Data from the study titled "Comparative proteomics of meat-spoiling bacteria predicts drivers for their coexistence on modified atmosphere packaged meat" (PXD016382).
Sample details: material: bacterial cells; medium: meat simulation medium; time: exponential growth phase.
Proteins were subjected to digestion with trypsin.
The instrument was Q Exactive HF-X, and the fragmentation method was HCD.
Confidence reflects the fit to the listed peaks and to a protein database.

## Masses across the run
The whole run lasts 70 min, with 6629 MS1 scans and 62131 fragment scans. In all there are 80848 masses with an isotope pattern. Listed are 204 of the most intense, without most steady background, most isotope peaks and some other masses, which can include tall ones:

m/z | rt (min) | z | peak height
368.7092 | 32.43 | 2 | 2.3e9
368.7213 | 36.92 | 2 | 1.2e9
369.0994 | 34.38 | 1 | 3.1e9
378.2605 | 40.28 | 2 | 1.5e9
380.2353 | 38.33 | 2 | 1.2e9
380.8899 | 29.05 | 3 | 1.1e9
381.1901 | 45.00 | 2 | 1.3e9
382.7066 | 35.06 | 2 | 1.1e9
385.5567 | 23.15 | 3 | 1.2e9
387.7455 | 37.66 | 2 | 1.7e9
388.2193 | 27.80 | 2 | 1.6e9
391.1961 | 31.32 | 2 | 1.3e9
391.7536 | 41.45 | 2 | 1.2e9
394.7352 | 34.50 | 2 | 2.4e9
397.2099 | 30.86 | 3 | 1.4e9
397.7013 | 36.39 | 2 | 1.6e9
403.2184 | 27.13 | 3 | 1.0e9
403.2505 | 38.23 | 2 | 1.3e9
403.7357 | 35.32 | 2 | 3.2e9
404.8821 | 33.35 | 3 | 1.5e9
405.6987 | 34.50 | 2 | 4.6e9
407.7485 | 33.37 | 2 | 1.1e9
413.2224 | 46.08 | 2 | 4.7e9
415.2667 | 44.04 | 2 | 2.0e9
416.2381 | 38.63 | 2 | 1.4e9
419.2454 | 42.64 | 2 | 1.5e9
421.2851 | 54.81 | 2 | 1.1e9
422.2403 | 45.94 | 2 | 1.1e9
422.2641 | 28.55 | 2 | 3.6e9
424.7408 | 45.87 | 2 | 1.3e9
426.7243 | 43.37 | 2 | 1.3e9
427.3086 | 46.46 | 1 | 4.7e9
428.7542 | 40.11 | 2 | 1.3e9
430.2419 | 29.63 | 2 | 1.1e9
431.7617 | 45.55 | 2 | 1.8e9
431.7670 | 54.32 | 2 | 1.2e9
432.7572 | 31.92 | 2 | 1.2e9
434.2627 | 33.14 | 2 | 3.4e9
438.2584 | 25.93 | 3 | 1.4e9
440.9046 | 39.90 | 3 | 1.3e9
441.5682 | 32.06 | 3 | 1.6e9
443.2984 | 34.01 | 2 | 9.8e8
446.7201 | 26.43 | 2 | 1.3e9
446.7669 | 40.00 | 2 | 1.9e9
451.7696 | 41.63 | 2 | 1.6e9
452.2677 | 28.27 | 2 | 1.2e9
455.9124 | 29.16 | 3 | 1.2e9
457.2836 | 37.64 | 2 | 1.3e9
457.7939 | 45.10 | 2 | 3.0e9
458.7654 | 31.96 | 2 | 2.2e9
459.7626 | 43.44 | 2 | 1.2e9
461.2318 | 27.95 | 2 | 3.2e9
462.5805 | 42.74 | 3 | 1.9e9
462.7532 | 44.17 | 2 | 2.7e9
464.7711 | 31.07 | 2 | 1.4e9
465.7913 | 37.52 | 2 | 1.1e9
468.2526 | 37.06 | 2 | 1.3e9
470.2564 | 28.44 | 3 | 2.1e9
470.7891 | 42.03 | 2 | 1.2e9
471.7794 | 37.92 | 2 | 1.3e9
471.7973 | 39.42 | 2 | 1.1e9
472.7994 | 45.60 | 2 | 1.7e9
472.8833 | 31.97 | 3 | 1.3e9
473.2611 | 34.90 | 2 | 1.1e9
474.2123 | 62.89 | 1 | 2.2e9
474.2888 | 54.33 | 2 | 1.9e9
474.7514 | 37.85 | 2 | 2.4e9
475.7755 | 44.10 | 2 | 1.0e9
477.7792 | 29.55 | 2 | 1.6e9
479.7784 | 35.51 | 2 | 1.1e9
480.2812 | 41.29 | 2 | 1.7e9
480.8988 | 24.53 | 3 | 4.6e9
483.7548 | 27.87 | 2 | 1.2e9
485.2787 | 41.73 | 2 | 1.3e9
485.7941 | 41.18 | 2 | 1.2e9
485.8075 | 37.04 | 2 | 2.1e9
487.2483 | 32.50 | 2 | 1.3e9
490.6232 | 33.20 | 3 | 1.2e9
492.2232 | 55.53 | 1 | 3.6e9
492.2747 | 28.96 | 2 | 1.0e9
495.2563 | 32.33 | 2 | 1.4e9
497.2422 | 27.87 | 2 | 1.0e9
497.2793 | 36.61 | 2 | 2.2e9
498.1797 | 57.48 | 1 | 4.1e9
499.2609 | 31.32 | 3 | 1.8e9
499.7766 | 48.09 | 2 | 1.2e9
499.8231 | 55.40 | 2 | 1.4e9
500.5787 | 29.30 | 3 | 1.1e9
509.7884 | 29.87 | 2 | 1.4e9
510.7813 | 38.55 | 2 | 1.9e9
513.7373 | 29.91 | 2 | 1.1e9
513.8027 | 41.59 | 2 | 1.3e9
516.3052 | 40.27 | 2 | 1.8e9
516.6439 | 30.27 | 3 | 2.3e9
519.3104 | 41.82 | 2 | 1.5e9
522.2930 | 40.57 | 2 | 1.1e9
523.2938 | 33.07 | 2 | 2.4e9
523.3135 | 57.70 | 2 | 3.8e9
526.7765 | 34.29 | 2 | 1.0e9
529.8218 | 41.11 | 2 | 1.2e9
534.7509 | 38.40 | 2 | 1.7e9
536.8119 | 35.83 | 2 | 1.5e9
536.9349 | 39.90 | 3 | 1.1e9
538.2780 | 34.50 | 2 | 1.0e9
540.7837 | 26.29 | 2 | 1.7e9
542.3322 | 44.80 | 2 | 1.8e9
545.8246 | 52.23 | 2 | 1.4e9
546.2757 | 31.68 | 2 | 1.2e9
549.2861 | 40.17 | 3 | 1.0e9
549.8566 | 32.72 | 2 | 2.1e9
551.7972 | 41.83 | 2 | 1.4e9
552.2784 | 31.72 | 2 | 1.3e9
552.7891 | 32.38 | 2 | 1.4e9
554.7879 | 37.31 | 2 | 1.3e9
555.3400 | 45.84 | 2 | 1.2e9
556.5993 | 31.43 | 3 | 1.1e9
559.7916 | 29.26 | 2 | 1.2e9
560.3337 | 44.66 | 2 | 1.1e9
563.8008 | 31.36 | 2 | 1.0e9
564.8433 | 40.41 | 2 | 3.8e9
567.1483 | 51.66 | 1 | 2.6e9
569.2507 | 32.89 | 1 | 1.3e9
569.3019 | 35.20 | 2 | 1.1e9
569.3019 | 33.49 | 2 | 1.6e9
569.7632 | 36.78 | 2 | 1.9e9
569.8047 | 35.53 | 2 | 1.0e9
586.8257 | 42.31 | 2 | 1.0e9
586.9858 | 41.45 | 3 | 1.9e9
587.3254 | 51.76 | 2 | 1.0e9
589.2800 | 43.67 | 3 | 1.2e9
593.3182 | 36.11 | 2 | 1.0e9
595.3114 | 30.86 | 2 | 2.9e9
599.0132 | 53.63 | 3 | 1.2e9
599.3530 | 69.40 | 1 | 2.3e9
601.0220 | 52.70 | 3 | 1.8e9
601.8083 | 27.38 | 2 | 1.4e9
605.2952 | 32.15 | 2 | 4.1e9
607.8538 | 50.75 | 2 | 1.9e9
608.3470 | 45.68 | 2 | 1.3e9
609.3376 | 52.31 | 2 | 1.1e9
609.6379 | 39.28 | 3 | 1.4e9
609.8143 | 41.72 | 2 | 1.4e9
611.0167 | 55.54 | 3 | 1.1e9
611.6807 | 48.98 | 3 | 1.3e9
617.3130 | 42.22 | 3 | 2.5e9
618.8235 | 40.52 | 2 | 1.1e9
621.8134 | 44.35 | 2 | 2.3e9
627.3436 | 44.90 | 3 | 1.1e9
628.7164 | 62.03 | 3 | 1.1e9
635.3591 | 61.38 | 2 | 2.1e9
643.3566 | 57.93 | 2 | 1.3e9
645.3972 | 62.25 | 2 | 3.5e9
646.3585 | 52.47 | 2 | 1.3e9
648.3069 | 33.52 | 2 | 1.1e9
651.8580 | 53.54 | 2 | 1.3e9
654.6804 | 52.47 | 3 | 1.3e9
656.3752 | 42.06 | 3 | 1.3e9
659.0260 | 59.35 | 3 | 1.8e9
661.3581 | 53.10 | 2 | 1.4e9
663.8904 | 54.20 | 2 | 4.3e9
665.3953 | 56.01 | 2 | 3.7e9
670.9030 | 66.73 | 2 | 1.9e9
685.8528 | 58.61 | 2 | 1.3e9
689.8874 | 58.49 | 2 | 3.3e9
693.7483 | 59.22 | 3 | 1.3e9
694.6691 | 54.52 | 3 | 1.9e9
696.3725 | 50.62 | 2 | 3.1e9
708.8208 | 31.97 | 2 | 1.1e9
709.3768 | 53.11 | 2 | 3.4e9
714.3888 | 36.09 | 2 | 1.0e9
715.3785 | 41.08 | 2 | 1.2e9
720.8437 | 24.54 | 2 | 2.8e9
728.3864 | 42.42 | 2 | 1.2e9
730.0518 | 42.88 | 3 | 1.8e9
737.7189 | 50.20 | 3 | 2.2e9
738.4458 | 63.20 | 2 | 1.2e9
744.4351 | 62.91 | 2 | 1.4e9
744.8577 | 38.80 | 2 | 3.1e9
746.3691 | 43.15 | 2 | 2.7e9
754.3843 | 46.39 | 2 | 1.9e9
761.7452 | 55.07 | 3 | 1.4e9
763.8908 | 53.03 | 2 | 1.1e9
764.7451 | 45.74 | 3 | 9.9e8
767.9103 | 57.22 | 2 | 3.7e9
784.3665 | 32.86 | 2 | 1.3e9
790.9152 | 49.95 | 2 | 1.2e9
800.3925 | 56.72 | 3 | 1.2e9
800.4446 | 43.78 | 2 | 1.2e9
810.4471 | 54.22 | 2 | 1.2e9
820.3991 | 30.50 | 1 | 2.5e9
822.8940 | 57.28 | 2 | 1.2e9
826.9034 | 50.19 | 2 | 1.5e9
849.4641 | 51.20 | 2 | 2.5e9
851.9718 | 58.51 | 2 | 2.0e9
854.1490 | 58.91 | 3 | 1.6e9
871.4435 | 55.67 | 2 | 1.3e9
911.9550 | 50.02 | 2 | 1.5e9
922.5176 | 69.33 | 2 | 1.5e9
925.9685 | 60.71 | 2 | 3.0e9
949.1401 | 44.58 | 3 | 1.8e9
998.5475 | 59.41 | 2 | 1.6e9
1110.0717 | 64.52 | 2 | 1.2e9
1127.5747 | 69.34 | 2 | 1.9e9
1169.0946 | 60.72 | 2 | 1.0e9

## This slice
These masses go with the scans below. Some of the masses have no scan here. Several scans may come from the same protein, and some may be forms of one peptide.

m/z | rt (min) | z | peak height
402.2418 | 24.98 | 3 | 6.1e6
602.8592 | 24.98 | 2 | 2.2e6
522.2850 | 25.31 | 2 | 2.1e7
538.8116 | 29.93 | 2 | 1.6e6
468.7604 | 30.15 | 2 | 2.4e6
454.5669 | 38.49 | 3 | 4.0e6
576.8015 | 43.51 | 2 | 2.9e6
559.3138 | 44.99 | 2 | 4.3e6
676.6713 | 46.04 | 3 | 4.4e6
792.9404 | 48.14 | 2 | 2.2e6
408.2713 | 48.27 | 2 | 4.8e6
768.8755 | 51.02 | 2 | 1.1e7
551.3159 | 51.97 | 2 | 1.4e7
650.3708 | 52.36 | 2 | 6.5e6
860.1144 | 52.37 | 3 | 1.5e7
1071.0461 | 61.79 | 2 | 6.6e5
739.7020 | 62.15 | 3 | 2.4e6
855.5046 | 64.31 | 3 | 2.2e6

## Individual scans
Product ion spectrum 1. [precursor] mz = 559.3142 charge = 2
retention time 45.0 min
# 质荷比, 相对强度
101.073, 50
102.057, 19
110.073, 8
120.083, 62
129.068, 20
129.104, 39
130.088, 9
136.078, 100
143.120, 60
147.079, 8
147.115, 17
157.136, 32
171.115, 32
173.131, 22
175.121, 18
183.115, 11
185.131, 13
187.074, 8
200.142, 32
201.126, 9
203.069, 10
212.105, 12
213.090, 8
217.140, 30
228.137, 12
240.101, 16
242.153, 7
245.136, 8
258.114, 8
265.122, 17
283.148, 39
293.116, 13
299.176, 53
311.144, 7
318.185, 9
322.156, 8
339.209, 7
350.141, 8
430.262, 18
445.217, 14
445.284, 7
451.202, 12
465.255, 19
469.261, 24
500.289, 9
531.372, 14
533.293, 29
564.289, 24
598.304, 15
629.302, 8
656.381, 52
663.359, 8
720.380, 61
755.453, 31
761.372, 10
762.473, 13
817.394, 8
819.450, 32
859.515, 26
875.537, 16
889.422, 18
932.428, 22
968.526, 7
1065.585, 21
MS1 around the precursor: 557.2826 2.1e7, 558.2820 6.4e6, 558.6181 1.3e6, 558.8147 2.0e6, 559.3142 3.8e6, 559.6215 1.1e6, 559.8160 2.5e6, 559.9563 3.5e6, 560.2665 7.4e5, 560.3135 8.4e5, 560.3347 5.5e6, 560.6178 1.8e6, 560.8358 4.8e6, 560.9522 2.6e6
Match: GLQVGVLEM(ox)R, secure
Explained peaks: 101.073 (Imm-Q), 102.057 (Imm-E), 143.120 (a2), 171.115 (b2), 175.121 (y1), 299.176 (b3), 322.156 (y2), 451.202 (y3), 465.255 (y8-H2O^2), 500.289 (y4-CH4SO), 564.289 (y4), 656.381 (y6-CH4SO), 663.359 (y5), 720.380 (y6), 755.453 (y7-CH4SO), 819.450 (y7)

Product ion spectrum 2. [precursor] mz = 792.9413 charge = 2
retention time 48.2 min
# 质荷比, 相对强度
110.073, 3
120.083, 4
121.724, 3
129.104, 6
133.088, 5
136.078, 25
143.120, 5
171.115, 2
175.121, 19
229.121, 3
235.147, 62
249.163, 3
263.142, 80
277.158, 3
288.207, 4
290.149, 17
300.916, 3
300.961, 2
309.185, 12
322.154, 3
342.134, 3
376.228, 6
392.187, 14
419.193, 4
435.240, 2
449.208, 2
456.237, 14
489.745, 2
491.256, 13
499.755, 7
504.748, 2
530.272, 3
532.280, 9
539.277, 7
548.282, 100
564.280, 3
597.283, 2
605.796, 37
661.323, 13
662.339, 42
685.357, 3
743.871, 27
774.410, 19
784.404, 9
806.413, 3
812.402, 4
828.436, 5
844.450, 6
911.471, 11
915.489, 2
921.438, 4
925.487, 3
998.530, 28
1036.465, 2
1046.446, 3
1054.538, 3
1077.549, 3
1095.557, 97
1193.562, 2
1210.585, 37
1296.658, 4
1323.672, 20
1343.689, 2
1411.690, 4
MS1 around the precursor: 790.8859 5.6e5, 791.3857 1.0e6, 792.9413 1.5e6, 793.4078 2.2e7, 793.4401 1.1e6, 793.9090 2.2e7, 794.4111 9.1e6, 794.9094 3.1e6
Match: unassigned

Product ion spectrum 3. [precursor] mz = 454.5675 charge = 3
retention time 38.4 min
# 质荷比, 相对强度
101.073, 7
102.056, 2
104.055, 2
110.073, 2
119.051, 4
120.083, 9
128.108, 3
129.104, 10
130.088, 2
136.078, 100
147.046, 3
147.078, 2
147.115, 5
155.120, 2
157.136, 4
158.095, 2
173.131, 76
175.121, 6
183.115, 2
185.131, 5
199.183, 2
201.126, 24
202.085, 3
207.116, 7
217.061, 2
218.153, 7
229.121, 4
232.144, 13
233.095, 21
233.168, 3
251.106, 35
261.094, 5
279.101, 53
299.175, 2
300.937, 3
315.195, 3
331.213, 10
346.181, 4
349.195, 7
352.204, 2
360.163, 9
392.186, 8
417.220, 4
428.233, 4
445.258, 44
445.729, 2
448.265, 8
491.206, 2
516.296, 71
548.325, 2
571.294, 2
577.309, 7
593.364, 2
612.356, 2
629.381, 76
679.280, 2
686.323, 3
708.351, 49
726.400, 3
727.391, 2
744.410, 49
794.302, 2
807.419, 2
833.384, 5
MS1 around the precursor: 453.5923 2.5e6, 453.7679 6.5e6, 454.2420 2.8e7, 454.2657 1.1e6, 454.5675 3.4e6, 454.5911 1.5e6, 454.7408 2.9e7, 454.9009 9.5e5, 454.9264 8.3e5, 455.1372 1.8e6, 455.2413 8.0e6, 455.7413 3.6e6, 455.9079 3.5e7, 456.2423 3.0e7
Match: SSQLLFDSEHAK, probable
Explained peaks: 101.073 (Imm-Q), 102.056 (Imm-E), 110.073 (Imm-H), 120.083 (Imm-F), 129.104 (y1-H2O), 130.088 (y1-NH3), 147.078 (a2), 147.115 (y1), 201.126 (y2-NH3), 218.153 (y2), 571.294 (y5), 686.323 (y6), 833.384 (y7)
Looks chimeric with: TVMEVMAK [z=2] - 349.195 (y3), 448.265 (y4), 577.309 (y5), 708.351 (y6), 807.419 (y7)

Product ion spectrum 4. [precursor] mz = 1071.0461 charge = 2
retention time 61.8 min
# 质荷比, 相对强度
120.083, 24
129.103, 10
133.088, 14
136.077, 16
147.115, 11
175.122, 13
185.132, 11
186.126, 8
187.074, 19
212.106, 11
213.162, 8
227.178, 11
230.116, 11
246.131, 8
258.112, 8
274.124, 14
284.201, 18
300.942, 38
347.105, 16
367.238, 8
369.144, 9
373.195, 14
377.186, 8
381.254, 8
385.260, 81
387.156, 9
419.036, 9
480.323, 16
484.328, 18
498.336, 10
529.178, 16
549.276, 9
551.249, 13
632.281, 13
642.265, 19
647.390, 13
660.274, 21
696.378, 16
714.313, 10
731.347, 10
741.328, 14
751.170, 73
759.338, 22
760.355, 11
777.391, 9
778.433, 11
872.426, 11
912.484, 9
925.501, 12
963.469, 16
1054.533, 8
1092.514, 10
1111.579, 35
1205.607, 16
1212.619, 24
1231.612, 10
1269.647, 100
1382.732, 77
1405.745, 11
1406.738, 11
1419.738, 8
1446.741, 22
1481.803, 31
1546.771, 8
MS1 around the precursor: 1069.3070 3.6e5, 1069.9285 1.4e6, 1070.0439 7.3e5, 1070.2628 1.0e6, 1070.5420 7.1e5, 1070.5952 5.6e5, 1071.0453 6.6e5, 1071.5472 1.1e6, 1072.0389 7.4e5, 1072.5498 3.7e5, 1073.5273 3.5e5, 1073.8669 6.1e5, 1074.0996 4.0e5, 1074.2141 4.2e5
Match: EAGEC(cam)LVLGTGEFMYVPLR, probable
Explained peaks: 120.083 (Imm-F), 136.077 (Imm-Y), 175.122 (y1), 187.074 (int GE), 213.162 (int LV), 230.116 (a3), 246.131 (int C(cam)L-CO), 258.112 (b3), 274.124 (int C(cam)L), 347.105 (int GEC(cam)), 369.144 (b4-H2O), 373.195 (int C(cam)LV), 385.260 (y3), 387.156 (b4), 484.328 (y4), 529.178 (b5-H2O), 632.281 (a6), 642.265 (b6-H2O), 647.390 (y5), 660.274 (b6), 731.347 (a7), 741.328 (b7-H2O), 759.338 (b7), 778.433 (y6), 872.426 (b8), 925.501 (y7), 1054.533 (y8), 1111.579 (y9), 1212.619 (y10), 1269.647 (y11), 1382.732 (y12), 1481.803 (y13)

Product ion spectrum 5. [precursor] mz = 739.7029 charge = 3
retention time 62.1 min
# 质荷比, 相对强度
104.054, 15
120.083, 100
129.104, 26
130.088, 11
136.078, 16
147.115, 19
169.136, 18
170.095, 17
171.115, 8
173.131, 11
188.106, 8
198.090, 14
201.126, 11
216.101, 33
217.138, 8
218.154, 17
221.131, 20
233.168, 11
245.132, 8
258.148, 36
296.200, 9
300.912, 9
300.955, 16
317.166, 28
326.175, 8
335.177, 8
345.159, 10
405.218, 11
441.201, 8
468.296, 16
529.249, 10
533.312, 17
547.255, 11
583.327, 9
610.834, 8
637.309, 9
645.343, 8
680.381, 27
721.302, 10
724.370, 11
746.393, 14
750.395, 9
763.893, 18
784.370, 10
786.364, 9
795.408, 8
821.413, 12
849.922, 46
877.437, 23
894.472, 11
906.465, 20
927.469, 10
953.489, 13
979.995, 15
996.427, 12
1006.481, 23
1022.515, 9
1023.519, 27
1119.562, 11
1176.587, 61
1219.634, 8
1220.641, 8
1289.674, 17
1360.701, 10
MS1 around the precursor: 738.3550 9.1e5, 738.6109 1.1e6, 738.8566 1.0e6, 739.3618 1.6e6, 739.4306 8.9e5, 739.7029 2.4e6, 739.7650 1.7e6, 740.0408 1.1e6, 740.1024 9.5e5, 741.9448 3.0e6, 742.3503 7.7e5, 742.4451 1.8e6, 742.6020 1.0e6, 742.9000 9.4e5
Match: GGTFGSFTTAIGLEMYDHLAK picked at isotope +1, secure
Explained peaks: 104.054 (Imm-M), 120.083 (Imm-F), 129.104 (y1-H2O), 130.088 (y1-NH3), 136.078 (Imm-Y), 147.115 (y1), 171.115 (int IG), 188.106 (a3), 198.090 (b3-H2O), 201.126 (y2-NH3), 216.101 (b3), 218.154 (y2), 345.159 (b4-H2O), 468.296 (y4), 529.249 (int YDHL), 583.327 (y5), 645.343 (y11^2), 746.393 (y6), 877.437 (y7), 927.469 (y17^2), 1006.481 (y8), 1022.515 (b11-H2O), 1023.519 (b11-H2O isotope), 1119.562 (y9), 1176.587 (y10), 1289.674 (y11), 1360.701 (y12)

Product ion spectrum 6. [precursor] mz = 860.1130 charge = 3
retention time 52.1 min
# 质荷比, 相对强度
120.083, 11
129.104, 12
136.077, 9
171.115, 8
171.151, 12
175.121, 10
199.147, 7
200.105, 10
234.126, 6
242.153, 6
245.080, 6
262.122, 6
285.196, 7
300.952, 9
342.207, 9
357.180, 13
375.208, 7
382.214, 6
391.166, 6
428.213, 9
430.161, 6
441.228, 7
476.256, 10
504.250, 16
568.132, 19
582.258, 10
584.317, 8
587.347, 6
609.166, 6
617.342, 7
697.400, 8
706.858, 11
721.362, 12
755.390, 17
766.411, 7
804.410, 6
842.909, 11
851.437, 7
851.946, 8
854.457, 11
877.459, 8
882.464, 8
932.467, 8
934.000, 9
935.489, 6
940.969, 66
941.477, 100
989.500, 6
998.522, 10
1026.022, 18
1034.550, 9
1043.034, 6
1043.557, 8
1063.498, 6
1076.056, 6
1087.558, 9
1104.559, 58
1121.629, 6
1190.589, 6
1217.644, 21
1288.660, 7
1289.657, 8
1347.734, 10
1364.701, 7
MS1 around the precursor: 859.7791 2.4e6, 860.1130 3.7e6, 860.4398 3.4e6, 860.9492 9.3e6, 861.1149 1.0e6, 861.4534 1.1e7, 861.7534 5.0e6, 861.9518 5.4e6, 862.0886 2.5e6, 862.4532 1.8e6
Match: unidentified

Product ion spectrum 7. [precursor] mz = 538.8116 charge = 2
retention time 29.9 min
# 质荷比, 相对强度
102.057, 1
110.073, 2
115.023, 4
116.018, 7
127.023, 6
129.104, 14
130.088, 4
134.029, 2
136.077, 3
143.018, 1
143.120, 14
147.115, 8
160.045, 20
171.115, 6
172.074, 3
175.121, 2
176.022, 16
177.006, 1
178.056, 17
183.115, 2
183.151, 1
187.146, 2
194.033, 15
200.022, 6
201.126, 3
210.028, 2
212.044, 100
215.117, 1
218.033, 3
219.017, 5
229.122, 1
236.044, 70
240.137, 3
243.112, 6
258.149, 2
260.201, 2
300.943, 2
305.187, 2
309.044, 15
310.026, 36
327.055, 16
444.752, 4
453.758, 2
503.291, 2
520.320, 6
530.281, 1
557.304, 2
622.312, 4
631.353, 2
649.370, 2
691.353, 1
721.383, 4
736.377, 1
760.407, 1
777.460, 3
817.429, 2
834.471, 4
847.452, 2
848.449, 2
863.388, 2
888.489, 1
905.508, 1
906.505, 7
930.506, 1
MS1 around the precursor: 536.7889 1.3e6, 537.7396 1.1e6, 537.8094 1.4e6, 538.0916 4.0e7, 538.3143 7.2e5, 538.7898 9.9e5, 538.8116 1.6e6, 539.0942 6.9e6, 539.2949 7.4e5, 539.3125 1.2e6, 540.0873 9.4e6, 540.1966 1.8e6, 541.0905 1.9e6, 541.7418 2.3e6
Match: AVEKEPYLK, probable
Explained peaks: 102.057 (Imm-E), 129.104 (y1-H2O), 130.088 (y1-NH3), 136.077 (Imm-Y), 143.120 (a2), 147.115 (y1), 171.115 (b2), 260.201 (y2), 444.752 (y7-H2O^2), 453.758 (y7^2), 503.291 (y8^2), 520.320 (y4), 557.304 (b5), 631.353 (y5-H2O), 649.370 (y5), 777.460 (y6), 888.489 (y7-H2O), 906.505 (y7), 930.506 (b8)
Looks chimeric with: NGALVSTETGK [z=2] - 172.074 (b2), 243.112 (b3), 305.187 (y3), 622.312 (y6), 721.383 (y7), 834.471 (y8), 905.508 (y9)

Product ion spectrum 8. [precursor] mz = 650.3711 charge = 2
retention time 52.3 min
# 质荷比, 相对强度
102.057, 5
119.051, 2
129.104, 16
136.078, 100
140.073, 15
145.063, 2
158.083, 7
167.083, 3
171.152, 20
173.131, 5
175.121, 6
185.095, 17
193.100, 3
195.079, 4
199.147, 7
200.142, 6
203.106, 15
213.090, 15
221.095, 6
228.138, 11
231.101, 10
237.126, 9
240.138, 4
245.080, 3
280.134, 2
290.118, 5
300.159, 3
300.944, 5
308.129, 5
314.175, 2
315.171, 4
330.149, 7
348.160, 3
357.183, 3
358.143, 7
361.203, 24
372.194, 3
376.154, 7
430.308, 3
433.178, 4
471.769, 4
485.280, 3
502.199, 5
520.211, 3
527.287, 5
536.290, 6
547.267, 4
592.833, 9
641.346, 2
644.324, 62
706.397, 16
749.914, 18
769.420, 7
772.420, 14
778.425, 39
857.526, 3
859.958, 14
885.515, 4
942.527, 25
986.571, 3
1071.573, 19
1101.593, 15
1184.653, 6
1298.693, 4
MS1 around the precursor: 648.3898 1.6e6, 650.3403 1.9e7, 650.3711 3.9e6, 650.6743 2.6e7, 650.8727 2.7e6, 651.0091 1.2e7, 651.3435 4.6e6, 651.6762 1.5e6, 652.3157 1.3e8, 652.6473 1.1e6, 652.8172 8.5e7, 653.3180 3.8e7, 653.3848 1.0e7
Match: VVDEANLEGLIK, probable
Explained peaks: 102.057 (Imm-E), 129.104 (y1-H2O), 171.152 (a2), 199.147 (b2), 314.175 (b3), 430.308 (y4), 857.526 (y8), 986.571 (y9), 1101.593 (y10)

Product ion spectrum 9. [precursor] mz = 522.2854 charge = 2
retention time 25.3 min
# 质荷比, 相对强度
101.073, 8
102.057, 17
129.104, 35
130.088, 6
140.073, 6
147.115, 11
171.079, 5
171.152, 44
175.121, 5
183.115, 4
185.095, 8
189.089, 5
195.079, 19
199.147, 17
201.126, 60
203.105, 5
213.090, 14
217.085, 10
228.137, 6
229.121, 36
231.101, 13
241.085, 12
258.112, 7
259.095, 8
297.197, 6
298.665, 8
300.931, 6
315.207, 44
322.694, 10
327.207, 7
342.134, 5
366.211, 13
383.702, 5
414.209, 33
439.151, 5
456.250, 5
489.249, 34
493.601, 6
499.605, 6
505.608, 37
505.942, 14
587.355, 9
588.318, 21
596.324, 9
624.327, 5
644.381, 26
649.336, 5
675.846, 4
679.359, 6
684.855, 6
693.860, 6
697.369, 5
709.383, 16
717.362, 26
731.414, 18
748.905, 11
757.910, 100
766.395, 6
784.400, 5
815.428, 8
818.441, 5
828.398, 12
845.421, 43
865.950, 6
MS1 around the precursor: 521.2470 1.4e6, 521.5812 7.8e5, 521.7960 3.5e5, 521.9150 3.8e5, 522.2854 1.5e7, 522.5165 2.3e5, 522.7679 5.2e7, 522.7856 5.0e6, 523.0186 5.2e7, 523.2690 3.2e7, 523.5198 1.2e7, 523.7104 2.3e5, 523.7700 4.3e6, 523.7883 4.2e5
Match: VVQEVGQER, secure
Explained peaks: 101.073 (Imm-Q), 102.057 (Imm-E), 171.152 (a2), 175.121 (y1), 199.147 (b2), 327.207 (b3), 456.250 (b4), 489.249 (y4), 588.318 (y5), 717.362 (y6), 828.398 (y7-NH3), 845.421 (y7)
Looks chimeric with: VEETDPGIRGDTSSGGSKPAK [z=4] - 147.115 (y1), 229.121 (b2), 315.207 (y3), 587.355 (y6), 644.381 (y7), 731.414 (y8)

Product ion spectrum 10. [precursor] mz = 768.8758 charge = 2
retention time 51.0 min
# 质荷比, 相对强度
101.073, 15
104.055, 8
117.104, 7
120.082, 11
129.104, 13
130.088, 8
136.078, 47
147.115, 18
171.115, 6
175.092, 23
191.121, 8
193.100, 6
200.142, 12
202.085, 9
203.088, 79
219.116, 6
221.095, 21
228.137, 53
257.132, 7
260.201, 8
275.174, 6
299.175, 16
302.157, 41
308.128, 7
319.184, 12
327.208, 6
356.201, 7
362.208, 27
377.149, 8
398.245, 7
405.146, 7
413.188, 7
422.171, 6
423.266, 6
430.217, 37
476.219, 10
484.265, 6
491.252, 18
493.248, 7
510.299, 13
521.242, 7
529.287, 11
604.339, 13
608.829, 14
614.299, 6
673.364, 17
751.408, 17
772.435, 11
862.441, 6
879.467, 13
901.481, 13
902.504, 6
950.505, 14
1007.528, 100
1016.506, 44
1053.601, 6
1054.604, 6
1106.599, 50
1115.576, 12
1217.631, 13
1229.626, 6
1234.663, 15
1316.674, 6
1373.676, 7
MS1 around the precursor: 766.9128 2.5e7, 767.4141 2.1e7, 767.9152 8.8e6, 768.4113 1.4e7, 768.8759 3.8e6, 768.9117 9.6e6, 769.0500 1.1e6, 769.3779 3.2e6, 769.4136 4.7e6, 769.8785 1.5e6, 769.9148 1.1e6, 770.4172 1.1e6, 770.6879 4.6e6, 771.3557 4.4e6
Match: YGSNVDEVYSYLK, secure
Explained peaks: 129.104 (y1-H2O), 130.088 (y1-NH3), 136.078 (Imm-Y), 147.115 (y1), 193.100 (a2), 221.095 (b2), 260.201 (y2), 308.128 (b3), 405.146 (b4-NH3), 422.171 (b4), 423.266 (y3), 493.248 (a5), 510.299 (y4), 521.242 (b5), 673.364 (y5), 772.435 (y6), 901.481 (y7), 1016.506 (y8), 1115.576 (y9), 1229.626 (y10), 1373.676 (y12)
Looks chimeric with: MAVQVGAQFLESQK [z=2] - 203.088 (b2), 275.174 (y2), 302.157 (b3), 362.208 (y3), 430.217 (b4), 491.252 (y4), 529.287 (b5), 604.339 (y5), 751.408 (y6), 879.467 (y7), 950.505 (y8), 1007.528 (y9), 1106.599 (y10), 1234.663 (y11)

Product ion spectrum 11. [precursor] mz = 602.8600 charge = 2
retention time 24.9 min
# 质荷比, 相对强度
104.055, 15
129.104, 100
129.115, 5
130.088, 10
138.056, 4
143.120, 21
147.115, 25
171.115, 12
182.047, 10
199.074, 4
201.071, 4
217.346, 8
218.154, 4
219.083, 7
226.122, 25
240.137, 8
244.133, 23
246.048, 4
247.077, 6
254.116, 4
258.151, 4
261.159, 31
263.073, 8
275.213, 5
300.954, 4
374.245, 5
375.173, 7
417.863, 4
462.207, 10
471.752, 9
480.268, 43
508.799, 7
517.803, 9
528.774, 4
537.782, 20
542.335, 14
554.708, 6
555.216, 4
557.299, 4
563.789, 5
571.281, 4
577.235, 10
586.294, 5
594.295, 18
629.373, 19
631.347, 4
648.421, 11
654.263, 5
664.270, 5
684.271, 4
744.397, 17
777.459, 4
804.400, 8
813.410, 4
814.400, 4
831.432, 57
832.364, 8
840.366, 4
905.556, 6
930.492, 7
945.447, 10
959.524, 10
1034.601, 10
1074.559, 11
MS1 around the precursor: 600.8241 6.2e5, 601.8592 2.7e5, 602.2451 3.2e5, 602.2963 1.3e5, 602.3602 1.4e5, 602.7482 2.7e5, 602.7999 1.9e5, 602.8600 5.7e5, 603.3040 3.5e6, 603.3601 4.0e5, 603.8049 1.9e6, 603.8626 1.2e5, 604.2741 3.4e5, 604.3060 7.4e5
Against scan 7, this peptide measures about 128.10 Da heavier. Recurring here: scan 7's b2, b5 and y1. Shifted by that mass, divided by the ion's charge: scan 7's y4 to 648.421 (y5 here), y5 to 777.459 (y6 here), y6 to 905.556 (y7 here), y7 to 1034.601 (y8 here), y7^2 to 517.803 (y8^2 here).
Match: AVEKEPYLKK, secure
Explained peaks: 129.104 (y1-H2O), 130.088 (y1-NH3), 143.120 (a2), 147.115 (y1), 171.115 (b2), 275.213 (y2), 508.799 (y8-H2O^2), 517.803 (y8^2), 557.299 (b5), 648.421 (y5), 777.459 (y6), 905.556 (y7), 1034.601 (y8)
Looks chimeric with: MDKSDSPALNK [z=2] - 247.077 (b2), 261.159 (y2), 374.245 (y3), 375.173 (b3), 462.207 (b4), 542.335 (y5), 577.235 (b5), 629.373 (y6), 664.270 (b6), 744.397 (y7), 831.432 (y8), 832.364 (b8), 945.447 (b9), 959.524 (y9), 1074.559 (y10)

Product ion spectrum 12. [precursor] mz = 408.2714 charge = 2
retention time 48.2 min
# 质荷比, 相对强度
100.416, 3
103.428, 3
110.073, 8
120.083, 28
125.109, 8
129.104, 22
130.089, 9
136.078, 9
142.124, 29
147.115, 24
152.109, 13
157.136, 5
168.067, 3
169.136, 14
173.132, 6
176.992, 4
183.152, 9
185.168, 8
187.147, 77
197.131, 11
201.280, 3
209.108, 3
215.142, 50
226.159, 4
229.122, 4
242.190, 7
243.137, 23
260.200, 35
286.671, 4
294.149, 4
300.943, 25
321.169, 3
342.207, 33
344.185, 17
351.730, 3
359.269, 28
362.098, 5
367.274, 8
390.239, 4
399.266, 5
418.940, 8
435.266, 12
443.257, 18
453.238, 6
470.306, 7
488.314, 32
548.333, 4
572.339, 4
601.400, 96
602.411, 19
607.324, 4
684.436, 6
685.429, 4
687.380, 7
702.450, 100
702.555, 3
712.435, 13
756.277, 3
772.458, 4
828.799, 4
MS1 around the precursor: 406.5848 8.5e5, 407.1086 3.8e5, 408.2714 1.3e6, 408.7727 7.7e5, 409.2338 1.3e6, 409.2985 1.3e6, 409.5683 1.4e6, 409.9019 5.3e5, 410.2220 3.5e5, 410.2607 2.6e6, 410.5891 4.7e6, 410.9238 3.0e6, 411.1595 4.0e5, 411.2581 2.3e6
Match: LTIEVLK, secure
Explained peaks: 129.104 (y1-H2O), 130.089 (y1-NH3), 147.115 (y1), 187.147 (a2), 197.131 (b2-H2O), 215.142 (b2), 229.122 (int EV), 242.190 (y2-H2O), 243.137 (int IE), 260.200 (y2), 342.207 (int IEV), 344.185 (int TIE), 351.730 (y6^2), 359.269 (y3), 399.266 (parent-H2O^2), 443.257 (int TIEV), 470.306 (y4-H2O), 488.314 (y4), 601.400 (y5), 684.436 (y6-H2O), 685.429 (y6-NH3), 702.450 (y6)

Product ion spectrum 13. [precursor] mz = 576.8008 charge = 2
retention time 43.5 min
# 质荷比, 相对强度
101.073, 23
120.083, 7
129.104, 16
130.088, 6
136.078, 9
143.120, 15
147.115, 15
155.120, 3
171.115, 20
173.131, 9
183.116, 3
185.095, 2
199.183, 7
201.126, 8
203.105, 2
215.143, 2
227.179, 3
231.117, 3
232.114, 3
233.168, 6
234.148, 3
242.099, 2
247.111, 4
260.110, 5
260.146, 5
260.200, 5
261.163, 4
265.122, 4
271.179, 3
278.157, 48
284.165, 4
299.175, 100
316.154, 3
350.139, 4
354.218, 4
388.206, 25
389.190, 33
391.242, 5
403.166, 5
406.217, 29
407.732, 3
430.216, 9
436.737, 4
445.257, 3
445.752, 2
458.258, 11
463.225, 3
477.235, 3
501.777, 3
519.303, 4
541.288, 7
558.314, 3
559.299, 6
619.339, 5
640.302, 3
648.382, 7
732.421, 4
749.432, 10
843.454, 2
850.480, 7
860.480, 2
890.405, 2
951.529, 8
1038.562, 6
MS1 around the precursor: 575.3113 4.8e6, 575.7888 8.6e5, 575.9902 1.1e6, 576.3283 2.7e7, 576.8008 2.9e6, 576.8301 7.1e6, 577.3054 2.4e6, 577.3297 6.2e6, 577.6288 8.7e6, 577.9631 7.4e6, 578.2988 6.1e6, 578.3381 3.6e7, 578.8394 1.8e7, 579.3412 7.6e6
Match: EYQLTEELK, probable
Explained peaks: 101.073 (Imm-Q), 129.104 (y1-H2O), 130.088 (y1-NH3), 136.078 (Imm-Y), 147.115 (y1), 260.200 (y2), 265.122 (a2), 403.166 (b3-H2O), 619.339 (y5), 732.421 (y6), 843.454 (y7-NH3), 860.480 (y7)
Looks chimeric with: LSTTTGSIMLK [z=2] - 201.126 (b2), 391.242 (y3), 648.382 (y6), 749.432 (y7), 850.480 (y8), 951.529 (y9), 1038.562 (y10)

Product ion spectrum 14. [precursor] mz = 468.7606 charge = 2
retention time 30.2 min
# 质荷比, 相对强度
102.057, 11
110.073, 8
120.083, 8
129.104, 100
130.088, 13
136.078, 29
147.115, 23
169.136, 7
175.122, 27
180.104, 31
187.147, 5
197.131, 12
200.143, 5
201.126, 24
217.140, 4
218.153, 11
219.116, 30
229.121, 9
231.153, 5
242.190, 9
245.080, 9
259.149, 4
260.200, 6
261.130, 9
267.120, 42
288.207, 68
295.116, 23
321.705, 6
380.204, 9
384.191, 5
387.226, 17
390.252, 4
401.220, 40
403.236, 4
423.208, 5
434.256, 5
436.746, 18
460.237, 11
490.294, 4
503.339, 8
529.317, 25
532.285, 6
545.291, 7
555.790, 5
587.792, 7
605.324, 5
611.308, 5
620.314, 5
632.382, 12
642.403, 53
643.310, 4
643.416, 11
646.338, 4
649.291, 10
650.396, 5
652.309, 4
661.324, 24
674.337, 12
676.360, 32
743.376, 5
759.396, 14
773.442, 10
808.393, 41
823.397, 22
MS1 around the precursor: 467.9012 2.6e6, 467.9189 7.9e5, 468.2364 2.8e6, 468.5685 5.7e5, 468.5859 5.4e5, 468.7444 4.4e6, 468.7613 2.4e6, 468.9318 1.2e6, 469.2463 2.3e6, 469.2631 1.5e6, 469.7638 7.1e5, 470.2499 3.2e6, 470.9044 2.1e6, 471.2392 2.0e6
Match: YMLKPER, secure
Explained peaks: 102.057 (Imm-E), 136.078 (Imm-Y), 175.122 (y1), 267.120 (a2), 295.116 (b2), 321.705 (y5^2), 380.204 (a3), 384.191 (y3-NH3), 387.226 (y6^2), 401.220 (y3), 529.317 (y4), 642.403 (y5), 773.442 (y6)
Looks chimeric with: KFEEDIR [z=2] - 288.207 (y2), 403.236 (y3), 649.291 (b5), 661.324 (y5), 808.393 (y6)

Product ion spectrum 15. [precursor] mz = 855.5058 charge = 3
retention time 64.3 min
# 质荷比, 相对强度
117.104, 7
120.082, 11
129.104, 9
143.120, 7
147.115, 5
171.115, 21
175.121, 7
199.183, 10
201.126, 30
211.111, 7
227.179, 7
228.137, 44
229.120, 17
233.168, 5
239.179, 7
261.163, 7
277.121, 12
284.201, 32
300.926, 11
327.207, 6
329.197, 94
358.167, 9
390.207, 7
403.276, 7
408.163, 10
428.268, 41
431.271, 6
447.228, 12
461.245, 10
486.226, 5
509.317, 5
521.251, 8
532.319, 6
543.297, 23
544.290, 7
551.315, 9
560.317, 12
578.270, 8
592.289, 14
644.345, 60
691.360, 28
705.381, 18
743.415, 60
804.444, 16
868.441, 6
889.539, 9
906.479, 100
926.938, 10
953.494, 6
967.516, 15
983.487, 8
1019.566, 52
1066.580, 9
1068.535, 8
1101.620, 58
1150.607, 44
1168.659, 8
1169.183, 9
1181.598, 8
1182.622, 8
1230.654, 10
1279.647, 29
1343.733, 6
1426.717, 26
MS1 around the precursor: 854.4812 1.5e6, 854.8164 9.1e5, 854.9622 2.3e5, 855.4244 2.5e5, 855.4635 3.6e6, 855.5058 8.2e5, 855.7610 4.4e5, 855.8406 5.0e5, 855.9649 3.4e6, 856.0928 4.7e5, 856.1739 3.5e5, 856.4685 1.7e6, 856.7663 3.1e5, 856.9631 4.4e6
Match: VQVSIIKNPLQIEPDALFQLAAR picked at isotope +1, probable
Explained peaks: 120.082 (Imm-F), 175.121 (y1), 211.111 (b2-NH3), 228.137 (b2), 327.207 (b3), 509.317 (b5-H2O), 551.315 (y10^2), 889.539 (y8), 1101.620 (y10), 1230.654 (y11), 1343.733 (y12)

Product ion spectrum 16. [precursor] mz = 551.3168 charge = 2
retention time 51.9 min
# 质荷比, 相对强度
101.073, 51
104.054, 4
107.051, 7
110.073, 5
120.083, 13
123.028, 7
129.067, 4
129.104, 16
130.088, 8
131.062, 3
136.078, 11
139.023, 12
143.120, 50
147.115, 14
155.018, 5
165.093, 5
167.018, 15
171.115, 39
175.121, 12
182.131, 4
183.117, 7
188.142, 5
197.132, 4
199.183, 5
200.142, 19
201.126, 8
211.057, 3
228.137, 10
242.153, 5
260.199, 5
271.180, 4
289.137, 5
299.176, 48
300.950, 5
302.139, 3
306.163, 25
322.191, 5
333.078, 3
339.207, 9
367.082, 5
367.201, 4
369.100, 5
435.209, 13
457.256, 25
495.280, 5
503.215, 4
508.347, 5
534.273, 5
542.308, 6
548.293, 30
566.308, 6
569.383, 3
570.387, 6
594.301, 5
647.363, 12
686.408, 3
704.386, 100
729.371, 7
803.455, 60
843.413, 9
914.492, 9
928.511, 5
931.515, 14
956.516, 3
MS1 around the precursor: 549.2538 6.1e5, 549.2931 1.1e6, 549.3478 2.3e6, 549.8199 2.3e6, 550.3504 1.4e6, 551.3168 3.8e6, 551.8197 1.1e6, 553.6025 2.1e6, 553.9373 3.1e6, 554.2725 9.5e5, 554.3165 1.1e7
Compared with scan 1, this peptide measures about 15.99 Da lighter. Shared peaks include that scan's b2, b3 and y1. Moved by the same mass: scan 1's y2 to 306.163, y3 to 435.209, y4 to 548.293, y5 to 647.363, y6 to 704.386.
Match: GLQVGVLEMR, secure
Explained peaks: 101.073 (Imm-Q), 104.054 (Imm-M), 143.120 (a2), 171.115 (b2), 175.121 (y1), 200.142 (int QV-CO), 228.137 (int QV), 242.153 (int LQ), 271.180 (a3), 289.137 (y2-NH3), 299.176 (b3), 306.163 (y2), 435.209 (y3), 457.256 (y8-H2O^2), 542.308 (parent-H2O^2), 548.293 (y4), 647.363 (y5), 704.386 (y6), 803.455 (y7), 914.492 (y8-NH3), 931.515 (y8)

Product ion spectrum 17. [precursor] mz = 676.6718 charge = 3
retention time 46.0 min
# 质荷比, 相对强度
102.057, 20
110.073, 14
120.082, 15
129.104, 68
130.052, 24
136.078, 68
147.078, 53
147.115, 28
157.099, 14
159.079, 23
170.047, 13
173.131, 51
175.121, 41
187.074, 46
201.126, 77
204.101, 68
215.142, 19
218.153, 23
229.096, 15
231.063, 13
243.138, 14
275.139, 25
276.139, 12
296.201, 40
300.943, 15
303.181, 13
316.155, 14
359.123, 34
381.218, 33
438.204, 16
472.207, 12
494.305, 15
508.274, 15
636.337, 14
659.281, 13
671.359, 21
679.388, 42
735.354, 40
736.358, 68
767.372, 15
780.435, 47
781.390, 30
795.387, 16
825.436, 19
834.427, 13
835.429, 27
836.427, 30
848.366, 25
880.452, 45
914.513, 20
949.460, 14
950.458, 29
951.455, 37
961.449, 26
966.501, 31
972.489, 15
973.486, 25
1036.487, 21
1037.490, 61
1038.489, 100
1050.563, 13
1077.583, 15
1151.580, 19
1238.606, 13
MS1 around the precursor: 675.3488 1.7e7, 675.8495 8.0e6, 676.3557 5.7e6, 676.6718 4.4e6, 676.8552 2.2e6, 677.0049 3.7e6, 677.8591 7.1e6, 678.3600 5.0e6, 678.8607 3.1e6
Match: GVYFHDELTGETGQIYAK, secure
Explained peaks: 102.057 (Imm-E), 110.073 (Imm-H), 120.082 (Imm-F), 129.104 (a2), 136.078 (Imm-Y), 147.115 (y1), 157.099 (b2), 201.126 (y2-NH3), 218.153 (y2), 381.218 (y3), 494.305 (y4), 679.388 (y6), 780.435 (y7), 781.390 (y14^2), 848.366 (b7), 961.449 (b8), 966.501 (y9)
Looks chimeric with: LSISDVGDM(ox)IQR [z=2] - 175.121 (y1), 303.181 (y2), 735.354 (y6), 834.427 (y7), 949.460 (y8), 1036.487 (y9)

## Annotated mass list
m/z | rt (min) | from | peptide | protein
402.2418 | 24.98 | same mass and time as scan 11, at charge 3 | AVEKEPYLKK | Alpha-glycerophosphate oxidase (A0AAW9JXK7)
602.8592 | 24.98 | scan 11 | AVEKEPYLKK | Alpha-glycerophosphate oxidase (A0AAW9JXK7)
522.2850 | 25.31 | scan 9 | VVQEVGQER | Alpha-glycerophosphate oxidase (A0AAW9JXK7)
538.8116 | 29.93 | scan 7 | AVEKEPYLK | Alpha-glycerophosphate oxidase (A0AAW9JXK7)
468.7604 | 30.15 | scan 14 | YMLKPER | Alpha-glycerophosphate oxidase (A0AAW9JXK7)
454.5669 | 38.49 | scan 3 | SSQLLFDSEHAK | Alpha-glycerophosphate oxidase (A0AAW9JXK7)
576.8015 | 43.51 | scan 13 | EYQLTEELK | Phosphoribosyltransferase family protein (A0AAW9JVH8)
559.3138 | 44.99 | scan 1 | GLQVGVLEM(ox)R | Alpha-glycerophosphate oxidase (A0AAW9JXK7)
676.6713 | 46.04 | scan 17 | GVYFHDELTGETGQIYAK | Alpha-glycerophosphate oxidase (A0AAW9JXK7)
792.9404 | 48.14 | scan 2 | not assigned | -
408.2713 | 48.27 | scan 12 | LTIEVLK | Alpha-glycerophosphate oxidase (A0AAW9JXK7)
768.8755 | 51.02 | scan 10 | YGSNVDEVYSYLK | Alpha-glycerophosphate oxidase (A0AAW9JXK7)
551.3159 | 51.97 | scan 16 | GLQVGVLEMR | Alpha-glycerophosphate oxidase (A0AAW9JXK7)
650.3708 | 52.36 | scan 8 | VVDEANLEGLIK | Phosphoribosyltransferase family protein (A0AAW9JVH8)
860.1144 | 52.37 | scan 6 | not assigned | -
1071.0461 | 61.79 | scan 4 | EAGEC(cam)LVLGTGEFMYVPLR | Phosphoribosyltransferase family protein (A0AAW9JVH8)
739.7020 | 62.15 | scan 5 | GGTFGSFTTAIGLEMYDHLAK picked at isotope +1 | Alpha-glycerophosphate oxidase (A0AAW9JXK7)
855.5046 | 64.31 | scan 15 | VQVSIIKNPLQIEPDALFQLAAR picked at isotope +1 | Phosphoribosyltransferase family protein (A0AAW9JVH8)

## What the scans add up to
- Scans 1, 3, 5, 7, 9, 10, 11, 12, 14, 16 and 17: 10 peptides of Alpha-glycerophosphate oxidase (RAK27_15370, A0AAW9JXK7). These scans cover residues 43-52, 80-88, 111-131, 139-155, 174-180, 208-225, 453-465 and 500-511 of its 550 residues.
- Scans 4, 8, 13 and 15: 4 peptides of Phosphoribosyltransferase family protein (RAK27_13170, A0AAW9JVH8). These scans cover residues 6-37, 338-356 and 422-433 of its 461 residues.